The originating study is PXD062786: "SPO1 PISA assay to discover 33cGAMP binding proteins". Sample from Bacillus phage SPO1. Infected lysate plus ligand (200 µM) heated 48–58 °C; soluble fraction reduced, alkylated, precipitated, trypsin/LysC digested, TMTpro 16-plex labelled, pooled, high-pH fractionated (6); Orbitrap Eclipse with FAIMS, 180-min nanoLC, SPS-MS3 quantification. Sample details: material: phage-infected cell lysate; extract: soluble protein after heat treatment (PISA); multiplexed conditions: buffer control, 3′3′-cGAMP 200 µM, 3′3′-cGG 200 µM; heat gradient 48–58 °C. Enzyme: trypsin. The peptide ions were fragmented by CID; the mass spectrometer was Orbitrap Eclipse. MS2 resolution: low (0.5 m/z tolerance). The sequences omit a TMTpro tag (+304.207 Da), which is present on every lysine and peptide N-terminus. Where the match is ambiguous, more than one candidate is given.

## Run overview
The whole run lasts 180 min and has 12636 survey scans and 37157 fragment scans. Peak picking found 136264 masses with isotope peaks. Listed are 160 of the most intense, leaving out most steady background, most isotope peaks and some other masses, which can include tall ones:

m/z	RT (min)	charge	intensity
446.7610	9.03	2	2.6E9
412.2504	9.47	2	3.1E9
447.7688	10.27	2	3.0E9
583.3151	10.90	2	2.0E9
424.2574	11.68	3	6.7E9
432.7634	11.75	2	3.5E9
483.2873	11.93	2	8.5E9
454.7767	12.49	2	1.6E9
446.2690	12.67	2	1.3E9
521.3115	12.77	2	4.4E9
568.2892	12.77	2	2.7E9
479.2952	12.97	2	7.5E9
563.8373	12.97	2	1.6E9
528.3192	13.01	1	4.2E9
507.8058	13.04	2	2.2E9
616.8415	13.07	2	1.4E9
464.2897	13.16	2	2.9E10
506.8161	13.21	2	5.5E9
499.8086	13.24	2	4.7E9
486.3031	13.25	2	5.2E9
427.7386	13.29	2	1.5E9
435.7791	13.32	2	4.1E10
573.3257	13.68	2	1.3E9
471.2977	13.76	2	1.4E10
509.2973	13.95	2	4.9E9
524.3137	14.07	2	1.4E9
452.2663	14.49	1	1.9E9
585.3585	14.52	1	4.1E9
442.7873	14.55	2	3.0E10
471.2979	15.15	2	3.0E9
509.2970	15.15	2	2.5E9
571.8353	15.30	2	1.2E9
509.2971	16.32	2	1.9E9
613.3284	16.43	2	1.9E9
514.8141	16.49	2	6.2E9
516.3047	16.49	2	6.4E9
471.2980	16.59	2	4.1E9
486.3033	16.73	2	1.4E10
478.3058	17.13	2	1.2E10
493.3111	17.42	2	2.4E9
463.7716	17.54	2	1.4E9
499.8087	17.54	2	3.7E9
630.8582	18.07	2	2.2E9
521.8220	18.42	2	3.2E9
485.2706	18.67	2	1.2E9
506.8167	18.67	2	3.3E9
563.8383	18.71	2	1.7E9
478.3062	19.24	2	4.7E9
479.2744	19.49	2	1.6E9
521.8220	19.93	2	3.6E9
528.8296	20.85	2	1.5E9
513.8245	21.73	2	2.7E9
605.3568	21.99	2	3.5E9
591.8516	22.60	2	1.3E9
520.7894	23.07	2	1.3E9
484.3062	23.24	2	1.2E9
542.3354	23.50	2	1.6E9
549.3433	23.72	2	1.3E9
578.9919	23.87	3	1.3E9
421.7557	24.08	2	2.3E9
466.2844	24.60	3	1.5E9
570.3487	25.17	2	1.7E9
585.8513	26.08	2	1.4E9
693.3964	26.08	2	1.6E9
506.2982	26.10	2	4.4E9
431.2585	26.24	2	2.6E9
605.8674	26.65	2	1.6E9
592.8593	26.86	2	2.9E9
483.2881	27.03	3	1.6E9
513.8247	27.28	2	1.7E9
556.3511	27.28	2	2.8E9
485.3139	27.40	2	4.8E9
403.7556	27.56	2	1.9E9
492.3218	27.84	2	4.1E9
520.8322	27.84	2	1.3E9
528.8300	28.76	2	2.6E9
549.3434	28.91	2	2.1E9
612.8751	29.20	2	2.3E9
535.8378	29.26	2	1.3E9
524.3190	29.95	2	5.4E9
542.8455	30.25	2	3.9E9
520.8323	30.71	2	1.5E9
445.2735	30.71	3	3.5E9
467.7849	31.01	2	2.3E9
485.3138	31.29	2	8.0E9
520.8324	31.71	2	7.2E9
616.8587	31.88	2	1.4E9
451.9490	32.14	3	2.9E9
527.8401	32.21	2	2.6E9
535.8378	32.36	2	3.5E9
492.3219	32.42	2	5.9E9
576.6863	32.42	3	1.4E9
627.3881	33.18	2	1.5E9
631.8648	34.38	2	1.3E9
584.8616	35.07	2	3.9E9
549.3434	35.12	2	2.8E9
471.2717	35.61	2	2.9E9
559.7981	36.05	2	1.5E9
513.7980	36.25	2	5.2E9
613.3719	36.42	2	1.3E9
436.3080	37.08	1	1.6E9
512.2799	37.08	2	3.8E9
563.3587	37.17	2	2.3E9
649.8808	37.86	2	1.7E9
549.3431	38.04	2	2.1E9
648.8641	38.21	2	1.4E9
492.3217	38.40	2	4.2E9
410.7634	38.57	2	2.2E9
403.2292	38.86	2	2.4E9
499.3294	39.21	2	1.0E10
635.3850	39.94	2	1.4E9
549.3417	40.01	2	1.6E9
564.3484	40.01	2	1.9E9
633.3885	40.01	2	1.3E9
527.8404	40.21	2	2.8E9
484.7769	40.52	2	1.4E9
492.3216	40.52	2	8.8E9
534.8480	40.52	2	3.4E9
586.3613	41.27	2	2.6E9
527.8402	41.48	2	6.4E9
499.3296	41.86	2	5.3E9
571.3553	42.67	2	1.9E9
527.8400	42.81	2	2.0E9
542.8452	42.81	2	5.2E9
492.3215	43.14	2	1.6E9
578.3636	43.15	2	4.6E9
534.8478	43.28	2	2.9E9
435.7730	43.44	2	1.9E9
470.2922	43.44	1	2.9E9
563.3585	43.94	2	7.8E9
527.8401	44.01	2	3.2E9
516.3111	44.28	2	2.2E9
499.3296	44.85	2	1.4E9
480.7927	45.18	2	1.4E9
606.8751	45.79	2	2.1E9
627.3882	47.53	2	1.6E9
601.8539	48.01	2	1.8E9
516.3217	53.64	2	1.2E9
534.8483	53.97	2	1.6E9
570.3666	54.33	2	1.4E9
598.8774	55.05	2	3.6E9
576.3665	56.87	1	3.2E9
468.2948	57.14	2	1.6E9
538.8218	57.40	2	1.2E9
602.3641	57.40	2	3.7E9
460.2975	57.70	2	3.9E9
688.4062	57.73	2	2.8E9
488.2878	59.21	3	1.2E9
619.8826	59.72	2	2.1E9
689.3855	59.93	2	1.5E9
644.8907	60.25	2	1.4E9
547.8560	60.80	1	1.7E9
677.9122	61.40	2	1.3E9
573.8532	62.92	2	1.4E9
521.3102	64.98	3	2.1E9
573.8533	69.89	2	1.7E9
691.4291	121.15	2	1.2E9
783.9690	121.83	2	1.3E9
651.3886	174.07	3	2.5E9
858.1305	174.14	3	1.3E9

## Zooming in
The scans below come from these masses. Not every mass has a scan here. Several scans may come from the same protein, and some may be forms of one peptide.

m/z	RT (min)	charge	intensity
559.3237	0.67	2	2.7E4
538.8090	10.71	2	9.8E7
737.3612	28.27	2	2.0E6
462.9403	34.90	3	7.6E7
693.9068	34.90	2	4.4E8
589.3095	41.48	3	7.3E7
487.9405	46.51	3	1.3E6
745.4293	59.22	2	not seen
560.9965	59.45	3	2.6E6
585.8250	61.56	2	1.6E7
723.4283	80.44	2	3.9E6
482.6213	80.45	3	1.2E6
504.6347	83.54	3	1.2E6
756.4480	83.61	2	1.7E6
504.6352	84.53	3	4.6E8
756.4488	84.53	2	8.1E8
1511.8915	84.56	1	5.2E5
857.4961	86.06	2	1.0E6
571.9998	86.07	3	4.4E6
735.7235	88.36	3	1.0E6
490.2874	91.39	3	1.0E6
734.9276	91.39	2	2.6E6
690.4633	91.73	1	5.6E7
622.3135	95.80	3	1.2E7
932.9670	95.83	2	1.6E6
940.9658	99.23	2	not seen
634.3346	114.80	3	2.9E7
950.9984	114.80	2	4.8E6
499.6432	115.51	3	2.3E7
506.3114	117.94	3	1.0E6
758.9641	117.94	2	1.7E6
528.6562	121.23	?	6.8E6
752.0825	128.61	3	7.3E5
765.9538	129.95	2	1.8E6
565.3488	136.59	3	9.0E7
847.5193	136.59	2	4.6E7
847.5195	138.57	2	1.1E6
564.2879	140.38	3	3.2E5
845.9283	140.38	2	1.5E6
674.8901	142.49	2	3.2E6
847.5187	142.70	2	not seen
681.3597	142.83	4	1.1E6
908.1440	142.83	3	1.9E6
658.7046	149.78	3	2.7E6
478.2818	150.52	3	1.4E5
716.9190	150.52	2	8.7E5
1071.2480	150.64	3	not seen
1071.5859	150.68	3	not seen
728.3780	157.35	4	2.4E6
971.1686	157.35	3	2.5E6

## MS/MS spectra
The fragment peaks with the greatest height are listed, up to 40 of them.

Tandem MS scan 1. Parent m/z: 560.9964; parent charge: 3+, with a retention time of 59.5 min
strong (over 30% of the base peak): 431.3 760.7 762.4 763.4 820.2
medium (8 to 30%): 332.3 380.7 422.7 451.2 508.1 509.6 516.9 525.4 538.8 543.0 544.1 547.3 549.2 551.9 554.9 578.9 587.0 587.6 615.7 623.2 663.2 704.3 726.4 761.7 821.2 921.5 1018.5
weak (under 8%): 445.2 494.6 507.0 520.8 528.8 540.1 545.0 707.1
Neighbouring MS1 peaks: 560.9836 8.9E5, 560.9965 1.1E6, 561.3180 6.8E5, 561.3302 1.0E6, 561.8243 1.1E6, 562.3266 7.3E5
Explained peaks: 451.2 is y1, 921.5 is y5, 380.7 is b4++, 445.2 is b5++, 615.7 is b8++, 547.3 is y2-NH3, 332.3 is b3++ or y3++, 509.6 is b6++ or y6++, 663.2 is b3 or y3, 1018.5 is b6 or y6
Candidate: SRDPEEVIK [0.95]

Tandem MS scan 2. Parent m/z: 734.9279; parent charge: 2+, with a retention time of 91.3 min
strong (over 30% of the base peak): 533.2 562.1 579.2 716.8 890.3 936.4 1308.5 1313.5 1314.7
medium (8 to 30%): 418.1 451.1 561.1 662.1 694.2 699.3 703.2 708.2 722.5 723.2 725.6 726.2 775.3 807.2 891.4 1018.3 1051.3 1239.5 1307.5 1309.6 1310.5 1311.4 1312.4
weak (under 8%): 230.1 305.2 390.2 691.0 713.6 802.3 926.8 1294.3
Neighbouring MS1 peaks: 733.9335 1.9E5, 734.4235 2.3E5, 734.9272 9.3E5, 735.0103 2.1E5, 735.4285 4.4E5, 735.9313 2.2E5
Explained peaks: 451.1 is y1, 579.2 is y2, 694.2 is y3, 807.2 is y4, 936.4 is y5, 1051.3 is y6, 418.1 is b1, 533.2 is b2, 662.1 is b3, 775.3 is b4, 890.3 is b5, 1018.3 is b6, 562.1 is y2-NH3, 390.2 is a1, 725.6 is p-H2O++, 891.4 is b5 M+1
Candidate: LDEIDQK [0.99]
From: Gp19.2 (19.2, B6V2R3)

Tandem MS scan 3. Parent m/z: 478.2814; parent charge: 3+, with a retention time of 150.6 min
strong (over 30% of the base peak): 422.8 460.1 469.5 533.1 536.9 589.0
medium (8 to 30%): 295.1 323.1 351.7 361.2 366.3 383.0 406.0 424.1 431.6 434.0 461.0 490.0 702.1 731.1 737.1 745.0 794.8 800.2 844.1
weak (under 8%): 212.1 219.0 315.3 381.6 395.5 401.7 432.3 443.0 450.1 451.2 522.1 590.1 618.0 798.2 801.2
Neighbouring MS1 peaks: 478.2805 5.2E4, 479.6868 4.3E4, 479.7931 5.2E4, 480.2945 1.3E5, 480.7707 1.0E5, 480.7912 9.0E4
Explained peaks: 490.0 is y4, 589.0 is y5, 295.1 is y5++, 702.1 is y6, 351.7 is y6++, 618.0 is b3, 731.1 is b4, 844.1 is b5, 422.8 is b5++, 536.9 is b7++, 798.2 is y7-NH3
Candidate: LEALLVEGER [0.85]

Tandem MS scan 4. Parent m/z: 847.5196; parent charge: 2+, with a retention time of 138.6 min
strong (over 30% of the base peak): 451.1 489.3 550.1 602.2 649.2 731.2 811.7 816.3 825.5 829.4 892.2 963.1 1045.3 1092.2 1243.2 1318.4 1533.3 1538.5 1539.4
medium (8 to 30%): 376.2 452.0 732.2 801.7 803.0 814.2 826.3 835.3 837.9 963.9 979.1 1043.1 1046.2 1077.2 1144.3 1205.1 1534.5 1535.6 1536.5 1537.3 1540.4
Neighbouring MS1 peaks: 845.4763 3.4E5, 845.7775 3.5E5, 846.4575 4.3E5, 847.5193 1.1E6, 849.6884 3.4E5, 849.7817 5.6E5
Explained peaks: 451.1 is y1, 550.1 is y2, 649.2 is y3, 835.3 is y5, 892.2 is y6, 963.1 is y7, 1092.2 is y8, 1318.4 is y10, 376.2 is b1, 489.3 is b2, 602.2 is b3, 731.2 is b4, 1045.3 is b8, 1144.3 is b9, 452.0 is y1 M+1, 732.2 is b4 M+1, 1046.2 is b8 M+1
Candidate: ALIEAGADVVK [0.99]

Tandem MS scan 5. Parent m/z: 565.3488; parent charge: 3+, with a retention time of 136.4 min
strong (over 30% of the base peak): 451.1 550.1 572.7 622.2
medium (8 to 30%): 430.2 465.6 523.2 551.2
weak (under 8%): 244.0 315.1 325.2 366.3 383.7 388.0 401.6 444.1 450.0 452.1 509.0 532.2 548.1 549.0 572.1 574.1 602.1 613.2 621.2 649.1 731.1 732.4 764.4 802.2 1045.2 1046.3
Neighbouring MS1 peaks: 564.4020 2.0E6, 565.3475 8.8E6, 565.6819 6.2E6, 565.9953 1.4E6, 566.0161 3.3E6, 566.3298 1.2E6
The same neutral mass as scan 4, in a different charge state, but 2 min earlier. Recurring here: that scan's b3, b4, b8, y1, y2 and y3.
Explained peaks: 451.1 is y1, 550.1 is y2, 649.1 is y3, 764.4 is y4, 602.1 is b3, 731.1 is b4, 802.2 is b5, 401.6 is b5++, 430.2 is b6++, 465.6 is b7++, 1045.2 is b8, 523.2 is b8++, 572.7 is b9++, 622.2 is b10++, 613.2 is b10-H2O++, 452.1 is y1 M+1, 551.2 is y2 M+1, 1046.3 is b8 M+1
Candidate: ALIEAGADVVK [0.99]

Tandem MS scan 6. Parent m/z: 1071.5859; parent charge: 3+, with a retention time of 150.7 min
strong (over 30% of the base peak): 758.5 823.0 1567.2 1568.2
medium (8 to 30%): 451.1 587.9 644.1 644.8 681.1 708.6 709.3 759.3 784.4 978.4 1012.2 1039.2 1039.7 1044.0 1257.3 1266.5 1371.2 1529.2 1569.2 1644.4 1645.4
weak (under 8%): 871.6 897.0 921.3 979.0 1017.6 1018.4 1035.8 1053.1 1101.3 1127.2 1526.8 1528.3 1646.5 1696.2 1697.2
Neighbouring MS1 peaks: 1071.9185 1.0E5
Explained peaks: 451.1 is y1, 681.1 is y3, 897.0 is y5, 1012.2 is y6, 1127.2 is y7, 1371.2 is y9, 784.4 is y11++, 587.9 is b5++, 644.8 is b6++, 709.3 is b7++, 758.5 is b8++, 823.0 is b9++, 871.6 is b10++, 921.3 is b11++, 978.4 is b12++, 1266.5 is b17++
Candidate: NKPILLEVEPVDEDDTDTEK via the M+1 peak [0.99]

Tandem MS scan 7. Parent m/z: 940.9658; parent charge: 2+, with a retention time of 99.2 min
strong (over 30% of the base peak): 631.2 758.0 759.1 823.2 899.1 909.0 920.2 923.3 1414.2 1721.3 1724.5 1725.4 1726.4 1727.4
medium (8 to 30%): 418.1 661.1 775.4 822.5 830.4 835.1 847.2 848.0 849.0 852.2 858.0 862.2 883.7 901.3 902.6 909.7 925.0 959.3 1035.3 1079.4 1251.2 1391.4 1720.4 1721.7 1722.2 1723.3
Explained peaks: none made
Candidate: no peptide assigned

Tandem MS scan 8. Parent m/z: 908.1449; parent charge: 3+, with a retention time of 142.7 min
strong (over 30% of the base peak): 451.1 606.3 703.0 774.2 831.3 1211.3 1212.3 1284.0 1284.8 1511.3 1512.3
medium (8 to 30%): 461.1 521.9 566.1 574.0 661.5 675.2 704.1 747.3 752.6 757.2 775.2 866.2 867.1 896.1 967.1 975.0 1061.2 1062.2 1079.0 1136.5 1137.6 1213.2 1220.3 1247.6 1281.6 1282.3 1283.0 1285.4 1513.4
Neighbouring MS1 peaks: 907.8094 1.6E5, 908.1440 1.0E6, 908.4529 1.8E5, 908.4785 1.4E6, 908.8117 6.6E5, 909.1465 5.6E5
Explained peaks: 451.1 is y1, 566.1 is y2, 703.0 is y3, 866.2 is y4, 967.1 is y5, 1211.3 is y7, 606.3 is y7++, 752.6 is y9++, 896.1 is y12++, 975.0 is y14++, 461.1 is b2, 574.0 is b3, 675.2 is b4, 774.2 is b5, 1061.2 is b8, 1511.3 is b12, 1079.0 is b17++, 1136.5 is b18++, 747.3 is b12-H2O++, 831.3 is y11++ or b6, 704.1 is y3 M+1, 775.2 is b5 M+1, 867.1 is y4 M+1, 1212.3 is y7 M+1, 1512.3 is b12 M+1
Candidate: GVLTVGTEGTYEPFTYHDK [0.99]

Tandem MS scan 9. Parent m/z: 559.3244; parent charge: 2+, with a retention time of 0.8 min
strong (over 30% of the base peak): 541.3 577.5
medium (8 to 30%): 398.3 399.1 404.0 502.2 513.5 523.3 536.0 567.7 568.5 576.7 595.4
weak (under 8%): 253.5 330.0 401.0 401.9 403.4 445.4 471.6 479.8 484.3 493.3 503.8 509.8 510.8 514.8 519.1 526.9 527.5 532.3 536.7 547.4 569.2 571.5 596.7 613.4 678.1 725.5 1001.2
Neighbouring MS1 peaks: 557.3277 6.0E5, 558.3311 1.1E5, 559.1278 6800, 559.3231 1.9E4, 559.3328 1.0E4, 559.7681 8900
Explained peaks: none made
Candidate: unknown

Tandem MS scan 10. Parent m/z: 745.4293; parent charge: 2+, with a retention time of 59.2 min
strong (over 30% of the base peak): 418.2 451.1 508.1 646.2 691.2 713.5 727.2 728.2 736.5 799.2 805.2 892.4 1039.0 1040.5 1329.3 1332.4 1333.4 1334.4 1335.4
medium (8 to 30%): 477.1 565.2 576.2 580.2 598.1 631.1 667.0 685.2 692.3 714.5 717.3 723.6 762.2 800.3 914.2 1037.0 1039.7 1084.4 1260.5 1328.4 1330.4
Explained peaks: 451.1 is y1, 565.2 is y2, 799.2 is y4, 914.2 is y5, 1084.4 is y7, 477.1 is b2, 576.2 is b3, 691.2 is b4, 762.2 is b5, 736.5 is p-H2O++, 692.3 is b4 M+1, 800.3 is y4 M+1
Candidate: TAVDAYNK [0.99]

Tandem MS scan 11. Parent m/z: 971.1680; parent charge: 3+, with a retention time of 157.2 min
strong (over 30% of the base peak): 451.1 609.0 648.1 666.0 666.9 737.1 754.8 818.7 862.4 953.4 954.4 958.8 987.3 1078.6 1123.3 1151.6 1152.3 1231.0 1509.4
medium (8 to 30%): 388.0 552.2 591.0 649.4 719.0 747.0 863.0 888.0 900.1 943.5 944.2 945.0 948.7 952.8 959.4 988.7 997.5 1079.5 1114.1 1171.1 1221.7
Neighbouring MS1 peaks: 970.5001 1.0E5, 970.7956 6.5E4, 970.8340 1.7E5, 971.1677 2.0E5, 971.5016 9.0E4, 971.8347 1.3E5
Explained peaks: 451.1 is y1, 552.2 is y2, 609.0 is y3, 666.0 is y4, 737.1 is y5, 900.1 is y6, 987.3 is y7, 944.2 is y15++, 747.0 is b4, 1152.3 is b7, 754.8 is b10++, 818.7 is b11++, 862.4 is b12++, 1123.3 is b17++, 1151.6 is b18++, 1231.0 is b20++, 591.0 is y3-H2O, 953.4 is b14-H2O++, 1114.1 is b17-H2O++, 1171.1 is b19-H2O++, 719.0 is y5-H2O or a4, 1221.7 is b20-H2O++ or b20-NH3++, 666.9 is y4 M+1
Candidate: DTLIEM[+15.9949]EQDLQSSISYAGGTK via the M+1 peak [0.99]

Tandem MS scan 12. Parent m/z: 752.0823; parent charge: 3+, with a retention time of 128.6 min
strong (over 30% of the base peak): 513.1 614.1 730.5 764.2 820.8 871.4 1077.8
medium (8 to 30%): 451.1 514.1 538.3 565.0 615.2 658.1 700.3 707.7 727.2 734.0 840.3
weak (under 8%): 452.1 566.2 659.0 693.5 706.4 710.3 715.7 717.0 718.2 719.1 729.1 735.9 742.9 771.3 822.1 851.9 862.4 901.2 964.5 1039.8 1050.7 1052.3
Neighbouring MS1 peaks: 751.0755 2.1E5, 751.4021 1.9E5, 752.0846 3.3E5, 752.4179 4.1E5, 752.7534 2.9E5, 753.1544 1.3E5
Explained peaks: 513.1 is y4, 614.1 is y5, 727.2 is y6, 840.3 is y7, 901.2 is b6, 451.1 is b6++, 658.1 is b10++, 707.7 is b11++, 764.2 is b12++, 820.8 is b13++, 871.4 is b14++, 862.4 is b14-H2O++, 514.1 is y4 M+1, 615.2 is y5 M+1
Candidate: QADQGPVEGEVILTPIQR [0.90]

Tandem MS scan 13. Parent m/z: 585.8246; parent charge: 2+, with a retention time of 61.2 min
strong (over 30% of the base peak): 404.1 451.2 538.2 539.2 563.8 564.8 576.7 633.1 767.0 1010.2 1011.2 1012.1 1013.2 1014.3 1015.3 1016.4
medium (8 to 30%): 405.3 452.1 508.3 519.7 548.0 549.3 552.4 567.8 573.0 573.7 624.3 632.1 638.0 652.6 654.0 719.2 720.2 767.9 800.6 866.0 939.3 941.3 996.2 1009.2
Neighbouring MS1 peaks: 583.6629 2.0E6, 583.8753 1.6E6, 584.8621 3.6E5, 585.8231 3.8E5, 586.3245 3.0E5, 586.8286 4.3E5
Explained peaks: 404.1 is y4, 632.1 is y6, 719.2 is y7, 539.2 is b2, 638.0 is b3, 939.3 is b6, 996.2 is b7, 576.7 is p-H2O++, 405.3 is y4 M+1, 720.2 is y7 M+1
Candidate: FSVETAGR [0.99]

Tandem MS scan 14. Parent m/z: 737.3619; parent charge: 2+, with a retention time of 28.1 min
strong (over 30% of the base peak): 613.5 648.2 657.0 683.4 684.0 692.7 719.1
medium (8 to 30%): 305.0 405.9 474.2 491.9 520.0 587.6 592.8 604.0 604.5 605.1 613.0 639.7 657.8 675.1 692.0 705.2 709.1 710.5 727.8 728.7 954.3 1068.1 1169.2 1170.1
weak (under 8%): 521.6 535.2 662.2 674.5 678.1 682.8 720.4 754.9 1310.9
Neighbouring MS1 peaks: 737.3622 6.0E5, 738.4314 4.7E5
Explained peaks: none made
Candidate: not identified

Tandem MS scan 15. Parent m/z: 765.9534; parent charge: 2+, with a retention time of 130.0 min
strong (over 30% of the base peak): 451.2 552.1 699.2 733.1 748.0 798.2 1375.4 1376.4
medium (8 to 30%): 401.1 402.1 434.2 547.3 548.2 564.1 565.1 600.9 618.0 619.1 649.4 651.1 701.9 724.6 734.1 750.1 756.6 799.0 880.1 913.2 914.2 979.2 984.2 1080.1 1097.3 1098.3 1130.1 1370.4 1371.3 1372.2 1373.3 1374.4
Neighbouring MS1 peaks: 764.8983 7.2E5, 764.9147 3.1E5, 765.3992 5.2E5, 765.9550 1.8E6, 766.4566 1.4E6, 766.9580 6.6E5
Explained peaks: 451.2 is y1, 552.1 is y2, 651.1 is y3, 798.2 is y4, 913.2 is y5, 984.2 is y6, 1097.3 is y7, 434.2 is b1, 618.0 is b3, 733.1 is b4, 880.1 is b5, 979.2 is b6, 1080.1 is b7, 756.6 is p-H2O++, 734.1 is b4 M+1, 799.0 is y4 M+1, 914.2 is y5 M+1, 1098.3 is y7 M+1
Candidate: EIADFVTK [0.99]

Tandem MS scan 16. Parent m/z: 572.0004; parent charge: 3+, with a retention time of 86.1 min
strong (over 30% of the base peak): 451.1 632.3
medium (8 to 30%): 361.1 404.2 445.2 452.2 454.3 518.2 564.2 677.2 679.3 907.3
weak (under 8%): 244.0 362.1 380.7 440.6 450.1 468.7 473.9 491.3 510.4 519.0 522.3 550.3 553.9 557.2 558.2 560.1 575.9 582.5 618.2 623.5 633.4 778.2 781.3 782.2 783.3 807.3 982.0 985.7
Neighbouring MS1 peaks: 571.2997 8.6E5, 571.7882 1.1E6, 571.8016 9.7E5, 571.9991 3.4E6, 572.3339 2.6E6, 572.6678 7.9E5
Explained peaks: 451.1 is y1, 564.2 is y2, 679.3 is y3, 807.3 is y4, 404.2 is y4++, 468.7 is y5++, 677.2 is b4, 907.3 is b6, 454.3 is b6++, 518.2 is b7++, 575.9 is b8++, 632.3 is b9++, 380.7 is b5-H2O++, 445.2 is b6-H2O++, 550.3 is a3, 452.2 is y1 M+1
Candidate: SVSVTEQDIK [0.99]

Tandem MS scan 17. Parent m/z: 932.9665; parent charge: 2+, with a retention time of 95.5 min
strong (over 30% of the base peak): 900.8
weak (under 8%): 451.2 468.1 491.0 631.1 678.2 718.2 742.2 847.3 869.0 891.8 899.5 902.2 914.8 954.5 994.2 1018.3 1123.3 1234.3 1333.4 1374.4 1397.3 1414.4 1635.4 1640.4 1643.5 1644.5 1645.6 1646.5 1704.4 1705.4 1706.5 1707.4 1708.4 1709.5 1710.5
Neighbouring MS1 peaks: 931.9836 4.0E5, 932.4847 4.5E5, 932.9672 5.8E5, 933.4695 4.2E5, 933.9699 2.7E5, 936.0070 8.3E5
Explained peaks: 742.2 is y4, 468.1 is b1, 631.1 is b2, 718.2 is b3, 847.3 is b4, 994.2 is b5, 1123.3 is b6, 1414.4 is b9
Candidate: YYSEFESGM[+15.9949]K [0.90]

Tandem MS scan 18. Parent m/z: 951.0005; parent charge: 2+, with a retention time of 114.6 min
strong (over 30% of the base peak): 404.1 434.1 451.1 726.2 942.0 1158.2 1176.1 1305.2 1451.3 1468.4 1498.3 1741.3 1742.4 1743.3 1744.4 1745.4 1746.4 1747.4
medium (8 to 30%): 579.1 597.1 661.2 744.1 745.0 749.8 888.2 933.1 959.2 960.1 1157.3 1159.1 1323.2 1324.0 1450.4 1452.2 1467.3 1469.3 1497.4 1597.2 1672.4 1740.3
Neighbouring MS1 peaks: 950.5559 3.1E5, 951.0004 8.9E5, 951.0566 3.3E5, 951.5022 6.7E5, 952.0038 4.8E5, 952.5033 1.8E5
Explained peaks: 451.1 is y1, 726.2 is y3, 1467.3 is y10, 434.1 is b1, 597.1 is b2, 744.1 is b3, 888.2 is b5, 959.2 is b6, 1450.4 is b10, 579.1 is y2 or b2-H2O, 1157.3 is y8 or b8-H2O, 942.0 is p-H2O++
Candidate: EYFGSASEFQK [0.99]

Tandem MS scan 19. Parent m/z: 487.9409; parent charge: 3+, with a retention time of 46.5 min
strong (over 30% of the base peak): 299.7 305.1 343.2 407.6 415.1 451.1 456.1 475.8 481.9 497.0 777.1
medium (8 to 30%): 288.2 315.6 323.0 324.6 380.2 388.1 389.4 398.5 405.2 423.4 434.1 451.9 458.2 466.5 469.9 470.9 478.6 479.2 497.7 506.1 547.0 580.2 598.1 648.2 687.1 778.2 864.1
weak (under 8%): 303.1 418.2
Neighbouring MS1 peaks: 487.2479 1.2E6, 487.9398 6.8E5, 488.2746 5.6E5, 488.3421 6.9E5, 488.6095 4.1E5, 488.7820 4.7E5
Explained peaks: 451.1 is y1, 598.1 is y2, 299.7 is y2++, 343.2 is y3++, 407.6 is y4++, 458.2 is y5++, 547.0 is b2, 648.2 is b3, 777.1 is b4, 864.1 is b5, 398.5 is y4-H2O++, 380.2 is b4-H2O++, 497.0 is b6-H2O++, 434.1 is b1 or y1-NH3, 481.9 is p-H2O+++, 451.9 is y1 M+1, 778.2 is b4 M+1
Candidate: EITESM[+15.9949]K [0.99]

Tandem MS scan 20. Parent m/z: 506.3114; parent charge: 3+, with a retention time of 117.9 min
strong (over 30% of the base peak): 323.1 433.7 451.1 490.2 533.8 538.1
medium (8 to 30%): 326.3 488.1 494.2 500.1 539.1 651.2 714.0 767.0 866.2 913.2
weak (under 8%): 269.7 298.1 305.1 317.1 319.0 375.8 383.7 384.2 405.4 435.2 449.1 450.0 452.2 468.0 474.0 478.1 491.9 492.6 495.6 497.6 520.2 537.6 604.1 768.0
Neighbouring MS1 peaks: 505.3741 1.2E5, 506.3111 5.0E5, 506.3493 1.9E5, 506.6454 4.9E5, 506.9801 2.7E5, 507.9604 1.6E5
Explained peaks: 451.1 is y1, 538.1 is y2, 651.2 is y3, 326.3 is y3++, 913.2 is y5, 604.1 is b3, 767.0 is b4, 384.2 is b4++, 866.2 is b5, 433.7 is b5++, 490.2 is b6++, 533.8 is b7++, 488.1 is b2-NH3, 500.1 is p-H2O+++, 452.2 is y1 M+1, 539.1 is y2 M+1, 768.0 is b4 M+1
Candidate: AEVYVLSK [0.99]

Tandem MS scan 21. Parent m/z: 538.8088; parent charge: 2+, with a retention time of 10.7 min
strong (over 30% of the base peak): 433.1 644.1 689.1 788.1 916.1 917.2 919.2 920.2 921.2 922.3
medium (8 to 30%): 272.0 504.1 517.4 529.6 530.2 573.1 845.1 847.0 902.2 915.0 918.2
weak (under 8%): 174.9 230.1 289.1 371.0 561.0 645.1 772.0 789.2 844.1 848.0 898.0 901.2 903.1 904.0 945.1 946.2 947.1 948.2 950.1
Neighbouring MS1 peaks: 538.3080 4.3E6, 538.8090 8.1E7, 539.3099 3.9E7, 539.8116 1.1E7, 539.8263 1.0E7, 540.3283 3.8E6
Explained peaks: 174.9 is y1, 289.1 is y3, 573.1 is y6, 644.1 is y7, 433.1 is b1, 504.1 is b2, 561.0 is b3, 689.1 is b4, 788.1 is b5, 845.1 is b6, 902.2 is b7, 272.0 is y3-NH3, 371.0 is y4-NH3, 529.6 is p-H2O++, 645.1 is y7 M+1, 789.2 is b5 M+1, 903.1 is b7 M+1
Candidate: QAGQVGGR [0.99]

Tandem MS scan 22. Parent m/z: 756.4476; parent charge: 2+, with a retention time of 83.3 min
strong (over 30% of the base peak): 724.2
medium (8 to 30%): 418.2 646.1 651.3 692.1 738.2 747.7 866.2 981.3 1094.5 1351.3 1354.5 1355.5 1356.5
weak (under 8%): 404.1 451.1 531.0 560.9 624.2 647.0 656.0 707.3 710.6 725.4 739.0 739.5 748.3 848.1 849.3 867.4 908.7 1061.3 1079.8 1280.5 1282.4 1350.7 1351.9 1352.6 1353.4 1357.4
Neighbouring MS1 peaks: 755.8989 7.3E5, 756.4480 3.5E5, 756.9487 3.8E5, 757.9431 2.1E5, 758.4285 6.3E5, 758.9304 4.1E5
Explained peaks: 451.1 is y1, 651.3 is y3, 738.2 is y4, 866.2 is y5, 981.3 is y6, 1094.5 is y7, 418.2 is b1, 646.1 is b3, 1061.3 is b7, 647.0 is b3 M+1, 867.4 is y5 M+1
Candidate: ILDQSAEK [0.99]

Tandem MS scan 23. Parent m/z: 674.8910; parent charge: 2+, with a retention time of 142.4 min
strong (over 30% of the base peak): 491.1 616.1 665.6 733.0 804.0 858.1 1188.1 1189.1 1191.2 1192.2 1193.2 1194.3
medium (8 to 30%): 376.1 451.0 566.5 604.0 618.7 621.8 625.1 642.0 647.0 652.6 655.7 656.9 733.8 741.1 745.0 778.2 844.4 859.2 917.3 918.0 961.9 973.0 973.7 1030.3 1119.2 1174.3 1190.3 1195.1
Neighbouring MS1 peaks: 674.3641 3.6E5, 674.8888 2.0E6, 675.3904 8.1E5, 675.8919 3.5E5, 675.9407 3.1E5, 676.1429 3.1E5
Explained peaks: 616.1 is y6, 745.0 is y7, 858.1 is y8, 376.1 is b1, 491.1 is b2, 604.0 is b3, 733.0 is b4, 804.0 is b5, 917.3 is b6, 1030.3 is b7, 1174.3 is b9, 665.6 is p-H2O++, 733.8 is b4 M+1, 859.2 is y8 M+1
Candidate: ADIEALLGSR [0.99]

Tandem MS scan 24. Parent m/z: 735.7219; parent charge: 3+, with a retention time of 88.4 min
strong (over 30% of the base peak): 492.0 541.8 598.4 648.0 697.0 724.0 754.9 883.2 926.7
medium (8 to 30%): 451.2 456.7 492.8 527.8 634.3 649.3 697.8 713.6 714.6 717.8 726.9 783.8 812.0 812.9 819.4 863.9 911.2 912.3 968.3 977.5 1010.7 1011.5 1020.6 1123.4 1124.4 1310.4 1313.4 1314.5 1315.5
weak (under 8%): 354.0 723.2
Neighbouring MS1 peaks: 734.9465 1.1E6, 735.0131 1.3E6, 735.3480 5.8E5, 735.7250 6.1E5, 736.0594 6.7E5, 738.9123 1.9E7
Explained peaks: 354.0 is y3, 697.0 is y7, 812.0 is y8, 911.2 is y9, 1123.4 is y11, 492.0 is b7++, 541.8 is b8++, 648.0 is b10++, 754.9 is b12++, 783.8 is b13++, 819.4 is b14++, 883.2 is b15++, 926.7 is b16++, 723.2 is b4-H2O, 598.4 is b9++ or a3, 968.3 is b17-NH3++ or b17-H2O++, 1124.4 is y11 M+1
Candidate: IAHDNGAVIVVDGAQSTPH [0.99]

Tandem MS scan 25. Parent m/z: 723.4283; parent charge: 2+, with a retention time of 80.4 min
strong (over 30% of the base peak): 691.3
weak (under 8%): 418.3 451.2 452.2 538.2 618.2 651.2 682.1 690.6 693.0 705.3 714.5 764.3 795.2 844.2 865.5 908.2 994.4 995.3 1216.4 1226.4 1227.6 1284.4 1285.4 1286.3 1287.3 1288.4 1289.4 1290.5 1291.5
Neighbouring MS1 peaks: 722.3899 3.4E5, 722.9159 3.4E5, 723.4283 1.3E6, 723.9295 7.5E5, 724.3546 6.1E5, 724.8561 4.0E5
Explained peaks: 451.2 is y1, 538.2 is y2, 651.2 is y3, 682.1 is b3, 795.2 is b4
Candidate: M[+15.9949]ETIISK [0.90]

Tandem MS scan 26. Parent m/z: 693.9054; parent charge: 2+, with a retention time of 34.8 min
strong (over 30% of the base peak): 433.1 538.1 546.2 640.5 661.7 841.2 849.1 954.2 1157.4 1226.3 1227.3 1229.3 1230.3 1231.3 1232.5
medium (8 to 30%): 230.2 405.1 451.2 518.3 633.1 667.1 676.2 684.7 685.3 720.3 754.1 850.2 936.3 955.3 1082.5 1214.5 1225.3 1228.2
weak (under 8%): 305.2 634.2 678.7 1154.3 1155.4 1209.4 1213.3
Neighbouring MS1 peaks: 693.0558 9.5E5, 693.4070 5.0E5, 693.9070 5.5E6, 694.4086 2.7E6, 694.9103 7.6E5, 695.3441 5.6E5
Explained peaks: 451.2 is y1, 538.1 is y2, 667.1 is y3, 754.1 is y4, 841.2 is y5, 954.2 is y6, 433.1 is b1, 546.2 is b2, 633.1 is b3, 720.3 is b4, 849.1 is b5, 936.3 is b6, 405.1 is a1, 518.3 is a2, 684.7 is p-H2O++, 634.2 is b3 M+1, 850.2 is b5 M+1, 955.3 is y6 M+1
Candidate: QISSESK [0.99]

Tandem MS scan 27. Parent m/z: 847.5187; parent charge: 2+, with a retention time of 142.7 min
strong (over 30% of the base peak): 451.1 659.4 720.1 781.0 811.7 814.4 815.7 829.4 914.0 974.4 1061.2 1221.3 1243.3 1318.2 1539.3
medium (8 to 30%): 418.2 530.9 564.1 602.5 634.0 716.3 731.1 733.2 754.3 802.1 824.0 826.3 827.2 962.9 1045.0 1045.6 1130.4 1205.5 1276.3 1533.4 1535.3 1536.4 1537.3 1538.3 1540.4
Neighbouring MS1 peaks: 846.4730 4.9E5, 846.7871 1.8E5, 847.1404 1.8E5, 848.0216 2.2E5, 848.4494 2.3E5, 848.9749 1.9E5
The same neutral mass as scan 5, at another charge, but 6 min later. Shared peaks include scan 5's b4, b5, b8 and y1.
Explained peaks: 451.1 is y1, 418.2 is y5++, 1205.5 is y9, 731.1 is b4, 802.1 is b5, 1045.6 is b8, 1243.3 is b10
Candidate: ALIEAGADVVK [0.85]

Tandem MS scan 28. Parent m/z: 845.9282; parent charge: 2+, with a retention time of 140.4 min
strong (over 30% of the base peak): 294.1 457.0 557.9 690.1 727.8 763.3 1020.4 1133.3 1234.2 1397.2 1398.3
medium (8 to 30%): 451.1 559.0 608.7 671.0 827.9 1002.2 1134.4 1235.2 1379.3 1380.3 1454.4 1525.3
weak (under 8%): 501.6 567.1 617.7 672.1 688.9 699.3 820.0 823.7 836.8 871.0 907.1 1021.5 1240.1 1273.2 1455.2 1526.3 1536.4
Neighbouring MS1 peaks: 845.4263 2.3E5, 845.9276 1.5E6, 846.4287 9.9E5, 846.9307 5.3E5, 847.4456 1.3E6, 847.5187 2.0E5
Explained peaks: 294.1 is y3, 457.0 is y4, 557.9 is y5, 671.0 is y6, 871.0 is y8, 820.0 is b5, 907.1 is b6, 1020.4 is b7, 1133.3 is b8, 1234.2 is b9, 1454.4 is b11, 1525.3 is b12, 688.9 is b4-H2O, 1002.2 is b7-H2O, 1379.3 is b10-H2O, 836.8 is p-H2O++, 559.0 is y5 M+1, 672.1 is y6 M+1, 1021.5 is b7 M+1, 1134.4 is b8 M+1, 1235.2 is b9 M+1, 1380.3 is b10-H2O M+1, 1455.2 is b11 M+1, 1526.3 is b12 M+1
Candidate: EGTDLSIITYGAM[+15.9949] [0.99]

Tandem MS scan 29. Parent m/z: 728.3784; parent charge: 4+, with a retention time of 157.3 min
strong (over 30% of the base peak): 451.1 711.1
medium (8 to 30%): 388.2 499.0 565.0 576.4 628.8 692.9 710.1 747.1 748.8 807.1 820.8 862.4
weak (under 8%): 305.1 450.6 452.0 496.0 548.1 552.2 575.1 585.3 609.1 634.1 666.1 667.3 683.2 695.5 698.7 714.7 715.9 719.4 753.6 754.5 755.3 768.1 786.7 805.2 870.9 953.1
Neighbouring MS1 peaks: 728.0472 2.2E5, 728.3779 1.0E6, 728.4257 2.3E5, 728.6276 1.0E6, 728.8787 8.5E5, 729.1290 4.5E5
Explained peaks: 451.1 is y1, 552.2 is y2, 609.1 is y3, 305.1 is y3++, 666.1 is y4, 450.6 is y6++, 634.1 is b3, 747.1 is b4, 862.4 is b12++, 628.8 is y10-H2O++, 692.9 is y11-H2O++, 807.1 is y13-NH3++ or y13-H2O++, 452.0 is y1 M+1
Candidate: DTLIEM[+15.9949]EQDLQSSISYAGGTK [0.60]

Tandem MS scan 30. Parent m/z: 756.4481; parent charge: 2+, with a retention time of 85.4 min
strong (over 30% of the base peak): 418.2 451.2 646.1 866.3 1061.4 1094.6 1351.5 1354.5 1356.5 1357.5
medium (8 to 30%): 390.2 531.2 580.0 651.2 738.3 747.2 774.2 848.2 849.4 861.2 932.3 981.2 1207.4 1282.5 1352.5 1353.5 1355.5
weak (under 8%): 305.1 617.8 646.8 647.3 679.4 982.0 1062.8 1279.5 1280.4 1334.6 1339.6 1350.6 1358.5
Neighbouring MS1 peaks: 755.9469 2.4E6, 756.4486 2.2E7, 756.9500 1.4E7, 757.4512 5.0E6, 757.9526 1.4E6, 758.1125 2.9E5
Same precursor as scan 22, but 2 min later. Shared peaks include scan 22's b3, b7, y1, y3, y4, y5, y6 and y7.
Explained peaks: 451.2 is y1, 580.0 is y2, 651.2 is y3, 738.3 is y4, 866.3 is y5, 981.2 is y6, 1094.6 is y7, 418.2 is b1, 531.2 is b2, 646.1 is b3, 774.2 is b4, 861.2 is b5, 932.3 is b6, 1061.4 is b7, 848.2 is y5-H2O, 849.4 is y5-NH3, 390.2 is a1, 747.2 is p-H2O++
Candidate: ILDQSAEK [0.99]

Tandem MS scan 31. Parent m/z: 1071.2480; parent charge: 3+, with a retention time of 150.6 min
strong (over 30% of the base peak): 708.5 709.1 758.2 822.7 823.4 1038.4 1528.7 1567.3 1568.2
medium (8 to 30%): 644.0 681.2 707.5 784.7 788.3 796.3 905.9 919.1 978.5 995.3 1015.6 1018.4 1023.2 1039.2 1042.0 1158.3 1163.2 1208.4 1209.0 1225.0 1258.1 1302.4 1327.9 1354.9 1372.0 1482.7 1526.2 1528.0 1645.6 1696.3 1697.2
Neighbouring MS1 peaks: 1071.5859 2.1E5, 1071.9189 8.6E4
Explained peaks: 681.2 is y3, 796.3 is y4, 784.7 is y11++, 709.1 is b7++, 758.2 is b8++, 822.7 is b9++, 978.5 is b12++, 1158.3 is b15++, 1209.0 is b16++, 995.3 is y6-NH3, 823.4 is a2
Candidate: NKPILLEVEPVDEDDTDTEK [0.90]

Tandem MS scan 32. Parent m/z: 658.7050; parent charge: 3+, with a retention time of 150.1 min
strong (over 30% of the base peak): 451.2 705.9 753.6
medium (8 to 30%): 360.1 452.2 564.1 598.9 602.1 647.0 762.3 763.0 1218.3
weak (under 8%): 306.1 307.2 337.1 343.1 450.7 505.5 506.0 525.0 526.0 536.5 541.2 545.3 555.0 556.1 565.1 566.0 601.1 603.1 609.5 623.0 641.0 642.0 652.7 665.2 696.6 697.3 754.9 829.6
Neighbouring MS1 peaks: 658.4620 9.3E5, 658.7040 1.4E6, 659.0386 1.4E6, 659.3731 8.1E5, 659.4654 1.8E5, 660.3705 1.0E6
Explained peaks: 451.2 is y1, 564.1 is y2, 665.2 is y3, 647.0 is b3, 505.5 is b6++, 541.2 is b7++, 598.9 is b8++, 705.9 is b10++, 696.6 is b10-H2O++, 753.6 is b11-H2O++, 762.3 is b11++ or y11-H2O++, 652.7 is p-H2O+++, 452.2 is y1 M+1, 565.1 is y2 M+1
Candidate: QVDSFEADLTIK [0.90]

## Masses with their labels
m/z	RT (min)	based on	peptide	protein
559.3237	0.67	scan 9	not assigned	-
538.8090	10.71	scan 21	QAGQVGGR	-
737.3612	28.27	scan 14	not assigned	-
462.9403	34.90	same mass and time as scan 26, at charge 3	QISSESK	-
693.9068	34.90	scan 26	QISSESK	-
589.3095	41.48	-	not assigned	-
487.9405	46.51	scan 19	EITESM[+15.9949]K	-
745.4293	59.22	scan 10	TAVDAYNK	-
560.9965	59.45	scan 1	SRDPEEVIK	-
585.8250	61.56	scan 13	FSVETAGR	-
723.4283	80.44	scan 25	M[+15.9949]ETIISK	-
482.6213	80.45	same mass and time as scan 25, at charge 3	M[+15.9949]ETIISK	-
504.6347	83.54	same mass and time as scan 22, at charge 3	ILDQSAEK	-
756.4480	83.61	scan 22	ILDQSAEK	-
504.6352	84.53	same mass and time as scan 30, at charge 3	ILDQSAEK	-
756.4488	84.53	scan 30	ILDQSAEK	-
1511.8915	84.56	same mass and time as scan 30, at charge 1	ILDQSAEK	-
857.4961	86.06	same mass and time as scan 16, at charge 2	SVSVTEQDIK	-
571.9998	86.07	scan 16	SVSVTEQDIK	-
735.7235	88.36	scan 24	IAHDNGAVIVVDGAQSTPH	-
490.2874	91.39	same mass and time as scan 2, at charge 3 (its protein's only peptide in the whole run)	LDEIDQK	Gp19.2 (B6V2R3) (rests on one peptide)
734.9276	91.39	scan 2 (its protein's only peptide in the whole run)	LDEIDQK	Gp19.2 (B6V2R3) (rests on one peptide)
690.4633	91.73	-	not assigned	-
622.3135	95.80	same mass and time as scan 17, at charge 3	YYSEFESGM[+15.9949]K	-
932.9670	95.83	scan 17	YYSEFESGM[+15.9949]K	-
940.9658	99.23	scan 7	not assigned	-
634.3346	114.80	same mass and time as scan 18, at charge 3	EYFGSASEFQK	-
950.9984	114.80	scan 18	EYFGSASEFQK	-
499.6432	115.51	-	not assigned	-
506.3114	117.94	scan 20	AEVYVLSK	-
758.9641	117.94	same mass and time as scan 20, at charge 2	AEVYVLSK	-
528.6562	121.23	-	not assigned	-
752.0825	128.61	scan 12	QADQGPVEGEVILTPIQR	-
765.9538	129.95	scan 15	EIADFVTK	-
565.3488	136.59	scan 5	ALIEAGADVVK	-
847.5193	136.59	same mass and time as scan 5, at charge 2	ALIEAGADVVK	-
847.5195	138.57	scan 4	ALIEAGADVVK	-
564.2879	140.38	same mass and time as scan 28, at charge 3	EGTDLSIITYGAM[+15.9949]	-
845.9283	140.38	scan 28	EGTDLSIITYGAM[+15.9949]	-
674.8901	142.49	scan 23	ADIEALLGSR	-
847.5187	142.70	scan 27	ALIEAGADVVK	-
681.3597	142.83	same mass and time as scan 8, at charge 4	GVLTVGTEGTYEPFTYHDK	-
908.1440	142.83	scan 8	GVLTVGTEGTYEPFTYHDK	-
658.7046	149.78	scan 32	QVDSFEADLTIK	-
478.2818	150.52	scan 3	LEALLVEGER	-
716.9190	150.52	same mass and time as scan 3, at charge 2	LEALLVEGER	-
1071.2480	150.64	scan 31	NKPILLEVEPVDEDDTDTEK	-
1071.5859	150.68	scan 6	NKPILLEVEPVDEDDTDTEK via the M+1 peak	-
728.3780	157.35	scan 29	DTLIEM[+15.9949]EQDLQSSISYAGGTK (uncertain)	-
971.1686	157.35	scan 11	DTLIEM[+15.9949]EQDLQSSISYAGGTK via the M+1 peak	-